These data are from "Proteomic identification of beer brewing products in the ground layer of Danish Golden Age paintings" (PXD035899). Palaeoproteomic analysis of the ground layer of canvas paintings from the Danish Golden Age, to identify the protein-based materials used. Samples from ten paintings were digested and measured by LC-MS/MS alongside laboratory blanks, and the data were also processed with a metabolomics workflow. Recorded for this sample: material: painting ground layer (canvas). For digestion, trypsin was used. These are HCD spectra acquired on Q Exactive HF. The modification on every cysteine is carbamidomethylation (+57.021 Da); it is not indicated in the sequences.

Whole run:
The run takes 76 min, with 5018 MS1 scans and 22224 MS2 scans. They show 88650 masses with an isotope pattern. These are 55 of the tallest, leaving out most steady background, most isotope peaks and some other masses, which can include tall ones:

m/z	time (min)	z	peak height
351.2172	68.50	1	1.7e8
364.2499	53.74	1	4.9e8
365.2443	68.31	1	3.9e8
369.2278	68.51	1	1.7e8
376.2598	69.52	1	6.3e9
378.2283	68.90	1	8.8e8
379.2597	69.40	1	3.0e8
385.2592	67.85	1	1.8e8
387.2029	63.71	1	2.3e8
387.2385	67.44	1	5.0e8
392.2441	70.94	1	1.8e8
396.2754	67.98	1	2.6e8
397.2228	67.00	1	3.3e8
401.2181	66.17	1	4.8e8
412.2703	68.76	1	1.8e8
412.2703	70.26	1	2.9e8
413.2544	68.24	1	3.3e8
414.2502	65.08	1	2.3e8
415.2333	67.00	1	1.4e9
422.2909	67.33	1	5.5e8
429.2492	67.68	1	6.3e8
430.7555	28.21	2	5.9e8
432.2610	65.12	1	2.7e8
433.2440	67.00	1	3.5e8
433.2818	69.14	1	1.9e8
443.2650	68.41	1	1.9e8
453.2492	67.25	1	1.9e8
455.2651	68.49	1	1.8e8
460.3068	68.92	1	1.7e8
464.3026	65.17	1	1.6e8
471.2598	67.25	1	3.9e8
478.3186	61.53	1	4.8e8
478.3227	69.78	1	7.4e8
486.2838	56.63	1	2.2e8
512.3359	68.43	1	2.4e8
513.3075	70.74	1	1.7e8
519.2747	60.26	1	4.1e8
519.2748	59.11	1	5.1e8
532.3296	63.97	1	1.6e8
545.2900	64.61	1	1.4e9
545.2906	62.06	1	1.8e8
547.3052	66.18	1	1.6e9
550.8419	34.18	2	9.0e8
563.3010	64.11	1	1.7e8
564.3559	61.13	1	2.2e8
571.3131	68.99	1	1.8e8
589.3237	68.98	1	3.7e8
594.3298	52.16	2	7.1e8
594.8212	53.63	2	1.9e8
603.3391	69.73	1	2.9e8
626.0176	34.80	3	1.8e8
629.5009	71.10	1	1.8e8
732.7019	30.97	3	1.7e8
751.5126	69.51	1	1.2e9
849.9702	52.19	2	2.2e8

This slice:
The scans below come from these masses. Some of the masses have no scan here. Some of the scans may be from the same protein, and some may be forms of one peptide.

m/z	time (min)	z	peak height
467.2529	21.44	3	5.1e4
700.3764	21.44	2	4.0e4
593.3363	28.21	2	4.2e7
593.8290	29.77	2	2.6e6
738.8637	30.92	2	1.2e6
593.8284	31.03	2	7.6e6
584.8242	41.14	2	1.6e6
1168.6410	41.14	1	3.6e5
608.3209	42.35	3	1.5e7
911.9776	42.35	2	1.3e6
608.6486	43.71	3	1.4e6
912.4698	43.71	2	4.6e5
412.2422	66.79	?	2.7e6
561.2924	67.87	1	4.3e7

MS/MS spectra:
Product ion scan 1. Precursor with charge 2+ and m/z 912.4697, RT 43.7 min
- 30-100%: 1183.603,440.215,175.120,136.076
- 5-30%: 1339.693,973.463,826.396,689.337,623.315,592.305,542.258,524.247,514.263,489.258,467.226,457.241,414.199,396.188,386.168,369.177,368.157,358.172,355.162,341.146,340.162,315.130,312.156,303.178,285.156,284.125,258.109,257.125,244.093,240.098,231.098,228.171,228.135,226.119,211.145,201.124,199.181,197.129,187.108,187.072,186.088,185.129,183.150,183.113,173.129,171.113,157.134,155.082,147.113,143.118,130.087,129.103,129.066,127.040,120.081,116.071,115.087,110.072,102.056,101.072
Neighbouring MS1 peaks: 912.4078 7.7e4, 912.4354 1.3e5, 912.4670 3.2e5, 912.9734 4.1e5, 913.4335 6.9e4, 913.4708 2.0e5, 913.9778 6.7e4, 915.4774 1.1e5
Proposed sequence: AGEGAVGVPLFHAQ(+0.98)WGAR, firm, 98%
Ion assignments:
mz,ion
175.120,y1+
303.178,y3+
489.258,y4+
689.337,y6+
826.396,y7+
973.463,y8+
1183.603,y10+
592.305,y10++
1339.693,y12+
129.066,b2+
258.109,b3+
315.130,b4+
386.168,b5+
542.258,b7+
240.098,b3-H2O+
368.157,b5-H2O+
467.226,b6-H2O+
524.247,b7-H2O+
623.315,b8-H2O+
101.072,a2+
358.172,a5+
514.263,a7+
143.118,internal AV-CO
171.113,internal AV
183.150,internal PL-CO
187.072,internal GE
197.129,internal VP
211.145,internal PL
228.135,internal GAV
244.093,internal GEG
285.156,internal GAVG
102.056,imm(E)
110.072,imm(H)
120.081,imm(F)

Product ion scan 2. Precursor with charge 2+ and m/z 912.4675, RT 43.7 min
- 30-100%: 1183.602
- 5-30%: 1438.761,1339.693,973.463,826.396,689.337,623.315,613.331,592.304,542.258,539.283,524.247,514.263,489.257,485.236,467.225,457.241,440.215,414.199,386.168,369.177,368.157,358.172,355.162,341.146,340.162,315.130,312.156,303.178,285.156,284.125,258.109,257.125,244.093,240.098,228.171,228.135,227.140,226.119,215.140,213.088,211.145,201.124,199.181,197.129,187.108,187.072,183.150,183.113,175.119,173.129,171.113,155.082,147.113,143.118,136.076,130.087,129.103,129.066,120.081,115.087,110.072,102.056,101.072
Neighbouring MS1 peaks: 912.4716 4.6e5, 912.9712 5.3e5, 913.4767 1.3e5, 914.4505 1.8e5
The same precursor as scan 1 and at about the same time. Shared peaks include scan 1's y3+, y4+, y6+, y7+, y8+, y10+, y10++ and y12+.
Proposed sequence: AGEGAVGVPLFHAQ(+0.98)WGAR, firm, 98%
Ion assignments:
mz,ion
175.119,y1+
303.178,y3+
489.257,y4+
689.337,y6+
826.396,y7+
973.463,y8+
1183.602,y10+
592.304,y10++
1339.693,y12+
1438.761,y13+
129.066,b2+
258.109,b3+
315.130,b4+
386.168,b5+
485.236,b6+
542.258,b7+
240.098,b3-H2O+
368.157,b5-H2O+
467.225,b6-H2O+
524.247,b7-H2O+
623.315,b8-H2O+
101.072,a2+
358.172,a5+
457.241,a6+
514.263,a7+
143.118,internal AV-CO
171.113,internal AV
183.150,internal PL-CO
187.072,internal GE
197.129,internal VP
211.145,internal PL
228.135,internal GAV
244.093,internal GEG
285.156,internal GAVG
102.056,imm(E)
110.072,imm(H)
120.081,imm(F)

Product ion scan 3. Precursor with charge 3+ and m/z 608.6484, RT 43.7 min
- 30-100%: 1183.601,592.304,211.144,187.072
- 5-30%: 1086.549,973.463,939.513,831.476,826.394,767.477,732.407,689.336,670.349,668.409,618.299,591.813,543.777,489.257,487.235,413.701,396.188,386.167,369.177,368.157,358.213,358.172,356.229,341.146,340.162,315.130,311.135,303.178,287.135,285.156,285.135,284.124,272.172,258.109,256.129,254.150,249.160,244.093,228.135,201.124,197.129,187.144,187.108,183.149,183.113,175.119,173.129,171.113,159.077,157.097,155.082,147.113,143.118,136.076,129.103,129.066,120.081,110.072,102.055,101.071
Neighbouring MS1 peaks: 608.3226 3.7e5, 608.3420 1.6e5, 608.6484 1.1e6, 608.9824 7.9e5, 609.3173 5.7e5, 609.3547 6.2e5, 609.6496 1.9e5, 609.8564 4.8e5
The same neutral mass as scan 1, at another charge and at about the same time. Recurring here: that scan's y1+, y3+, y4+, y6+, y7+, y8+, y10+ and y10++.
Proposed sequence: AGEGAVGVPLFHAQ(+0.98)WGAR, firm, 99%
Ion assignments:
mz,ion
175.119,y1+
303.178,y3+
489.257,y4+
618.299,y5+
689.336,y6+
826.394,y7+
413.701,y7++
973.463,y8+
487.235,y8++
1086.549,y9+
543.777,y9++
1183.601,y10+
592.304,y10++
670.349,y12++
129.066,b2+
258.109,b3+
315.130,b4+
386.167,b5+
368.157,b5-H2O+
101.071,a2+
287.135,a4+
358.172,a5+
129.103,internal VG-CO
143.118,internal AV-CO
157.097,internal VG
159.077,internal GE-CO
171.113,internal AV
183.149,internal PL-CO
187.072,internal GE
197.129,internal VP
211.144,internal PL
228.135,internal GAV
244.093,internal GEG
254.150,internal GVP
285.135,internal FH
285.156,internal GAVG
358.213,internal PLF
102.055,imm(E)
110.072,imm(H)
120.081,imm(F)

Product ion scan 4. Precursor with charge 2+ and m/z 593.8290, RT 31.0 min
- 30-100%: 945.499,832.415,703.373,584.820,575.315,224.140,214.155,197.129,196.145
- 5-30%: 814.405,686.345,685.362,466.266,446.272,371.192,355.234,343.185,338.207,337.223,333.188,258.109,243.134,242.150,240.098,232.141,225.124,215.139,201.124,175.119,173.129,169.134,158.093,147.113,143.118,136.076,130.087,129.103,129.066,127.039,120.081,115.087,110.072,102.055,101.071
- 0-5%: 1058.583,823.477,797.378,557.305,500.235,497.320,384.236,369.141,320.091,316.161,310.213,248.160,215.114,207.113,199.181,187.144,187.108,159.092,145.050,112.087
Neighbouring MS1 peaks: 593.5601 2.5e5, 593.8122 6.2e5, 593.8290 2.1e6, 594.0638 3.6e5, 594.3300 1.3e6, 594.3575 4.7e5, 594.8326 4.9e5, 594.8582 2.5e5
Proposed sequence: QILEQQ(+0.98)LTGR, firm, 98%
Ion assignments:
mz,ion
175.119,y1+
232.141,y2+
333.188,y3+
446.272,y4+
575.315,y5+
703.373,y6+
832.415,y7+
945.499,y8+
1058.583,y9+
242.150,b2+
355.234,b3+
158.093,y1-NH3+
215.114,y2-NH3+
316.161,y3-NH3+
557.305,y5-H2O+
685.362,y6-H2O+
686.345,y6-NH3+
343.185,y6-H2O++
814.405,y7-H2O+
224.140,b2-H2O+
225.124,b2-NH3+
337.223,b3-H2O+
338.207,b3-NH3+
466.266,b4-H2O+
101.071,a1+
214.155,a2+
584.820,p-H2O++
187.144,internal LT-CO
197.129,internal LT-H2O
215.139,internal LT
240.098,internal EQ-H2O
243.134,internal LE
258.109,internal EQ
371.192,internal LEQ
500.235,internal LEQQ(+0.98)
102.055,imm(E)
112.087,imm(R-NH3)

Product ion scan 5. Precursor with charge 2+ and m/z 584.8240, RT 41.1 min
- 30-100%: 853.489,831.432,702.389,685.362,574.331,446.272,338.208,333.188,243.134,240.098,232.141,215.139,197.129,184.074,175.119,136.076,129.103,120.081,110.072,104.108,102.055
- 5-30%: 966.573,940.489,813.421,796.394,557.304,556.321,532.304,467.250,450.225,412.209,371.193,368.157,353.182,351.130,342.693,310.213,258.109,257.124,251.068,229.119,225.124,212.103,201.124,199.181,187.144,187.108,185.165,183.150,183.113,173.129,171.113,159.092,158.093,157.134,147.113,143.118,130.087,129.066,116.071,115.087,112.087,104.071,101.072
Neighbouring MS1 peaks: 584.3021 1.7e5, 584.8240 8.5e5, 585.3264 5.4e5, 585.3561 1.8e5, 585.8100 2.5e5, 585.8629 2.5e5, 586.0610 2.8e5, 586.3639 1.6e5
Compared with scan 4, the neutral mass is about 18.01 Da lighter. Recurring here: scan 4's y1+, y2+, y3+ and y4+.
Proposed sequence: (-17.03)-QILEQQLTGR, firm, 99%
Ion assignments:
mz,ion
175.119,y1+
232.141,y2+
333.188,y3+
446.272,y4+
574.331,y5+
702.389,y6+
831.432,y7+
225.124,b2+
338.208,b3+
467.250,b4+
158.093,y1-NH3+
556.321,y5-H2O+
557.304,y5-NH3+
685.362,y6-NH3+
342.693,y6-H2O++
813.421,y7-H2O+
450.225,b4-NH3+
197.129,a2+
310.213,a3+
187.144,internal LT-CO
215.139,internal LT
240.098,internal EQ-H2O
243.134,internal LE
257.124,internal QQ
258.109,internal EQ
353.182,internal LEQ-H2O
371.193,internal LEQ
101.072,imm(Q)
102.055,imm(E)
112.087,imm(R-NH3)

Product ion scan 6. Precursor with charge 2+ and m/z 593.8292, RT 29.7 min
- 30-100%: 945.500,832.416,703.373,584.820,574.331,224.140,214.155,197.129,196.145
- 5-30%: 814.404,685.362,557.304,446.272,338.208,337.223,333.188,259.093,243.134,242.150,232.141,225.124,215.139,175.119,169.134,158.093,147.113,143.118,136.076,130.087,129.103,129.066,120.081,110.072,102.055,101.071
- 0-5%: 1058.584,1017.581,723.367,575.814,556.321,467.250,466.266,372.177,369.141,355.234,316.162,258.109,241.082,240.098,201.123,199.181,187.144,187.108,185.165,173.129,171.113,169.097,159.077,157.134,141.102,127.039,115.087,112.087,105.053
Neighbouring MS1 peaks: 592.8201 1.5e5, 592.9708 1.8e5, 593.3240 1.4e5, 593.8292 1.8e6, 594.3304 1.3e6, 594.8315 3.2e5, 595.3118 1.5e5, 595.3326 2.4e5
The same precursor as scan 4. A modification may sit on another residue here, which would move the fragments between the two sites. The peaks in common include scan 4's y1+, y2+, y3+, y4+, y6+, y7+, y8+ and y9+.
Proposed sequence: QILEQ(+0.98)QLTGR, firm, 99%
Ion assignments:
mz,ion
175.119,y1+
232.141,y2+
333.188,y3+
446.272,y4+
574.331,y5+
703.373,y6+
832.416,y7+
945.500,y8+
1058.584,y9+
242.150,b2+
355.234,b3+
158.093,y1-NH3+
316.162,y3-NH3+
556.321,y5-H2O+
557.304,y5-NH3+
685.362,y6-H2O+
814.404,y7-H2O+
224.140,b2-H2O+
225.124,b2-NH3+
337.223,b3-H2O+
338.208,b3-NH3+
466.266,b4-H2O+
467.250,b4-NH3+
723.367,b6-H2O+
101.071,a1+
214.155,a2+
584.820,p-H2O++
159.077,internal TG
187.144,internal LT-CO
197.129,internal LT-H2O
215.139,internal LT
241.082,internal EQ(+0.98)-H2O
243.134,internal LE
258.109,internal Q(+0.98)Q
259.093,internal EQ(+0.98)
372.177,internal LEQ(+0.98)
102.055,imm(E)
112.087,imm(R-NH3)

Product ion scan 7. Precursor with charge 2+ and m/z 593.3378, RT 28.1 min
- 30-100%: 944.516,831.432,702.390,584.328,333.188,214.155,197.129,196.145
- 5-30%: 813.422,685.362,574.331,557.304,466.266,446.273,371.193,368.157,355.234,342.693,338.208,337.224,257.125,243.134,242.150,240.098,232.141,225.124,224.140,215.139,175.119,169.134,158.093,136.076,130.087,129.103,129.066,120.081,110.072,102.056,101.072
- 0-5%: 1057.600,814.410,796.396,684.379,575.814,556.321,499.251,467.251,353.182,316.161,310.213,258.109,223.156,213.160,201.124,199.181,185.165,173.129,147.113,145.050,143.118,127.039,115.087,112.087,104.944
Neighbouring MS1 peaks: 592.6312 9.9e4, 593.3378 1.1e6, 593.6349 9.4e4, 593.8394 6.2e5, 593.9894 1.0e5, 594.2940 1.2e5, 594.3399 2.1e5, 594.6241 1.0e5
Against scan 4, the neutral mass is about 0.98 Da lighter. Shared peaks include that scan's b2+, b3+, y1+, y2+, y3+ and y4+. Moved by the same mass: scan 4's y5+ to 574.331, y6+ to 702.390, y7+ to 831.432, y8+ to 944.516, y9+ to 1057.600.
Proposed sequence: QILEQQLTGR, firm, 99%
Ion assignments:
mz,ion
175.119,y1+
232.141,y2+
333.188,y3+
446.273,y4+
574.331,y5+
702.390,y6+
831.432,y7+
944.516,y8+
1057.600,y9+
242.150,b2+
355.234,b3+
158.093,y1-NH3+
316.161,y3-NH3+
556.321,y5-H2O+
557.304,y5-NH3+
684.379,y6-H2O+
685.362,y6-NH3+
342.693,y6-H2O++
813.422,y7-H2O+
814.410,y7-NH3+
224.140,b2-H2O+
225.124,b2-NH3+
337.224,b3-H2O+
338.208,b3-NH3+
466.266,b4-H2O+
467.251,b4-NH3+
101.072,a1+
214.155,a2+
584.328,p-H2O++
197.129,internal LT-H2O
215.139,internal LT
240.098,internal EQ-H2O
243.134,internal LE
257.125,internal QQ
258.109,internal EQ
353.182,internal LEQ-H2O
371.193,internal LEQ
499.251,internal LEQQ
102.056,imm(E)
112.087,imm(R-NH3)

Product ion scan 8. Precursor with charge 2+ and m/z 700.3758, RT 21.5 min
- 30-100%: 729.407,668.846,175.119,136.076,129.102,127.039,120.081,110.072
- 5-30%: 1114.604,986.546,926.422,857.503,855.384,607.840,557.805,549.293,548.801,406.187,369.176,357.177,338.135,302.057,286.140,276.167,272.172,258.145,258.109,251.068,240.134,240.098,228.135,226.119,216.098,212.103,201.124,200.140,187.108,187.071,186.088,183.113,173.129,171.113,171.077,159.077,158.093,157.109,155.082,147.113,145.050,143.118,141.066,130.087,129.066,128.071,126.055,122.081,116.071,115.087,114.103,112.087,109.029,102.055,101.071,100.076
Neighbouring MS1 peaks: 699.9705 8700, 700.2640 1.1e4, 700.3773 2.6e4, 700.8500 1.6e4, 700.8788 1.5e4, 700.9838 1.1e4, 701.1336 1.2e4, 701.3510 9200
Proposed sequence: GEVQEKPLLACR, good, 95%
Ion assignments:
mz,ion
175.119,y1+
406.187,y3+
729.407,y6+
857.503,y7+
986.546,y8+
1114.604,y9+
557.805,y9++
187.071,b2+
286.140,b3+
157.109,y1-H2O+
158.093,y1-NH3+
548.801,y9-H2O++
549.293,y9-NH3++
159.077,a2+
258.145,a3+
357.177,internal EVQ
101.071,imm(Q)
102.055,imm(E)
112.087,imm(R-NH3)

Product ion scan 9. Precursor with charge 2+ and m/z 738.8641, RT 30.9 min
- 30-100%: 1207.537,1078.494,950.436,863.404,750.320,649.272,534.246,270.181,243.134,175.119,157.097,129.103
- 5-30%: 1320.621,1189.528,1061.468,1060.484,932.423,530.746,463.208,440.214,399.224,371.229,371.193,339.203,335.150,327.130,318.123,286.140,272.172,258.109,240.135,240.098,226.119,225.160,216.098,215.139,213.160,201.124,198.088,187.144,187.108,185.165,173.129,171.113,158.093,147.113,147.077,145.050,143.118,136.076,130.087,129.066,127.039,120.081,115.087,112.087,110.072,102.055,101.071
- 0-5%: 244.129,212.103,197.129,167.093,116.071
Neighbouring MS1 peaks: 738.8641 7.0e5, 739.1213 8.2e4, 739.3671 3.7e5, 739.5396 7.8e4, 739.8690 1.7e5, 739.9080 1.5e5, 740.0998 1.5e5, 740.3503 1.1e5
Proposed sequence: GVLEQSLTDAQCR, firm, 99%
Ion assignments:
mz,ion
175.119,y1+
335.150,y2+
463.208,y3+
534.246,y4+
649.272,y5+
750.320,y6+
863.404,y7+
950.436,y8+
1078.494,y9+
1207.537,y10+
1320.621,y11+
157.097,b2+
270.181,b3+
399.224,b4+
158.093,y1-NH3+
318.123,y2-NH3+
932.423,y8-H2O+
1060.484,y9-H2O+
1061.468,y9-NH3+
530.746,y9-H2O++
1189.528,y10-H2O+
129.103,a2+
371.229,a4+
173.129,internal SL-CO
185.165,internal VL-CO
187.144,internal LT-CO
197.129,internal LT-H2O
198.088,internal QS-H2O
201.124,internal SL
213.160,internal VL
215.139,internal LT
216.098,internal QS
240.098,internal EQ-H2O
243.134,internal LE
258.109,internal EQ
371.193,internal LEQ
101.071,imm(Q)
102.055,imm(E)
112.087,imm(R-NH3)

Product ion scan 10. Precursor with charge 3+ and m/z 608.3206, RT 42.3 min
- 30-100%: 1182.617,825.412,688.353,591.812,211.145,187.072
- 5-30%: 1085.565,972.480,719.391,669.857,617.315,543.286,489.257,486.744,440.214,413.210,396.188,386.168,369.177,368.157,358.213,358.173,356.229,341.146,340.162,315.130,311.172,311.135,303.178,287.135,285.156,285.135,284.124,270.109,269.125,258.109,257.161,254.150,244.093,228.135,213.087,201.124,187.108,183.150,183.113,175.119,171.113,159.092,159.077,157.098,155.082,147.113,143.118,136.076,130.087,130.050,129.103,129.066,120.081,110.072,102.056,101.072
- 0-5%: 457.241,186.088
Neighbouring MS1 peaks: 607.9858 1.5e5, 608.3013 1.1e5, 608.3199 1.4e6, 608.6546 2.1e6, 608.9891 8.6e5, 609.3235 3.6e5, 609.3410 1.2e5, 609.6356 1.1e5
Compared with scan 2, this peptide measures about 0.98 Da lighter. The peaks in common include that scan's b2+, b3+, b4+, b5+, y1+, y3+ and y4+. Shifted by that mass, divided by the ion's charge: scan 2's y6+ to 688.353, y7+ to 825.412, y8+ to 972.480, y10+ to 1182.617, y10++ to 591.812.
Proposed sequence: AGEGAVGVPLFHAQWGAR, firm, 99%
Ion assignments:
mz,ion
175.119,y1+
303.178,y3+
489.257,y4+
617.315,y5+
688.353,y6+
825.412,y7+
413.210,y7++
972.480,y8+
486.744,y8++
1085.565,y9+
543.286,y9++
1182.617,y10+
591.812,y10++
669.857,y12++
719.391,y13++
129.066,b2+
258.109,b3+
315.130,b4+
386.168,b5+
368.157,b5-H2O+
101.072,a2+
287.135,a4+
358.173,a5+
129.103,internal VG-CO
143.118,internal AV-CO
157.098,internal VG
159.077,internal GE-CO
171.113,internal AV
183.150,internal PL-CO
187.072,internal GE
211.145,internal PL
228.135,internal GAV
244.093,internal GEG
254.150,internal GVP
285.135,internal FH
285.156,internal GAVG
358.213,internal PLF
102.056,imm(E)
110.072,imm(H)
120.081,imm(F)
159.092,imm(W)

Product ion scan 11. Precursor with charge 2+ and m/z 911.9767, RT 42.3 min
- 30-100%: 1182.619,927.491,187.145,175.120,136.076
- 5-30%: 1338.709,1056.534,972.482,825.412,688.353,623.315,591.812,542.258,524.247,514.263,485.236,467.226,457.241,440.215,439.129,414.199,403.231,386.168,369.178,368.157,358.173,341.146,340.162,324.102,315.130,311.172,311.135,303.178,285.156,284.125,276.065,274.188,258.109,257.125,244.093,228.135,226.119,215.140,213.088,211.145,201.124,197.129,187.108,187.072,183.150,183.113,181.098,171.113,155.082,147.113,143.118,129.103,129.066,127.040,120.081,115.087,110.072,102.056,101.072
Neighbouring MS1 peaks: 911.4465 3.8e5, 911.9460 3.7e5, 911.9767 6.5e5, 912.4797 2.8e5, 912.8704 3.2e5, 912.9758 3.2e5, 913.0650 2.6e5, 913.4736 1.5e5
The same neutral mass as scan 10, in a different charge state and at about the same time. The peaks in common include scan 10's b5+, y1+, y3+, y6+, y7+, y8+, y10+ and y10++.
Proposed sequence: AGEGAVGVPLFHAQWGAR, firm, 99%
Ion assignments:
mz,ion
175.120,y1+
303.178,y3+
688.353,y6+
825.412,y7+
972.482,y8+
1182.619,y10+
591.812,y10++
1338.709,y12+
129.066,b2+
258.109,b3+
315.130,b4+
386.168,b5+
485.236,b6+
542.258,b7+
368.157,b5-H2O+
467.226,b6-H2O+
524.247,b7-H2O+
623.315,b8-H2O+
101.072,a2+
358.173,a5+
457.241,a6+
514.263,a7+
143.118,internal AV-CO
171.113,internal AV
183.150,internal PL-CO
187.072,internal GE
197.129,internal VP
211.145,internal PL
228.135,internal GAV
244.093,internal GEG
285.156,internal GAVG
102.056,imm(E)
110.072,imm(H)
120.081,imm(F)

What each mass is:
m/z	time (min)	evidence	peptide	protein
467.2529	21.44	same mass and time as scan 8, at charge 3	GEVQEKPLLACR	Bifunctional inhibitor/plant lipid transfer protein/seed storage helical domain-containing protein (A0A3B5ZZS1)
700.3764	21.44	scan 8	GEVQEKPLLACR	Bifunctional inhibitor/plant lipid transfer protein/seed storage helical domain-containing protein (A0A3B5ZZS1)
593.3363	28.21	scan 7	QILEQQLTGR	Bifunctional inhibitor/plant lipid transfer protein/seed storage helical domain-containing protein (A0A3B5ZZS1)
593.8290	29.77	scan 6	QILEQ(+0.98)QLTGR	Bifunctional inhibitor/plant lipid transfer protein/seed storage helical domain-containing protein (A0A3B5ZZS1)
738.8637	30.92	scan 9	GVLEQSLTDAQCR	Bifunctional inhibitor/plant lipid transfer protein/seed storage helical domain-containing protein (A0A3B5ZZS1)
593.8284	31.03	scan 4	QILEQQ(+0.98)LTGR	Bifunctional inhibitor/plant lipid transfer protein/seed storage helical domain-containing protein (A0A3B5ZZS1)
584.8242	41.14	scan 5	(-17.03)-QILEQQLTGR	Bifunctional inhibitor/plant lipid transfer protein/seed storage helical domain-containing protein (A0A3B5ZZS1)
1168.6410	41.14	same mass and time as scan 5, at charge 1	(-17.03)-QILEQQLTGR	Bifunctional inhibitor/plant lipid transfer protein/seed storage helical domain-containing protein (A0A3B5ZZS1)
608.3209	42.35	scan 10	AGEGAVGVPLFHAQWGAR	Bifunctional inhibitor/plant lipid transfer protein/seed storage helical domain-containing protein (A0A3B5ZZS1)
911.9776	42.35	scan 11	AGEGAVGVPLFHAQWGAR	Bifunctional inhibitor/plant lipid transfer protein/seed storage helical domain-containing protein (A0A3B5ZZS1)
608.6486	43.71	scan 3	AGEGAVGVPLFHAQ(+0.98)WGAR	Bifunctional inhibitor/plant lipid transfer protein/seed storage helical domain-containing protein (A0A3B5ZZS1)
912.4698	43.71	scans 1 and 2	AGEGAVGVPLFHAQ(+0.98)WGAR	Bifunctional inhibitor/plant lipid transfer protein/seed storage helical domain-containing protein (A0A3B5ZZS1)
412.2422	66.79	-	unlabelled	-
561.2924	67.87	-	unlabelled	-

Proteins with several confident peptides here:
- Scans 1, 2, 3, 4, 5, 6, 7, 8, 9, 10 and 11: 4 peptides of Bifunctional inhibitor/plant lipid transfer protein/seed storage helical domain-containing protein (CFC21_012926, A0A3B5ZZS1, Triticum aestivum). These scans cover residues 22-74 of its 226 residues.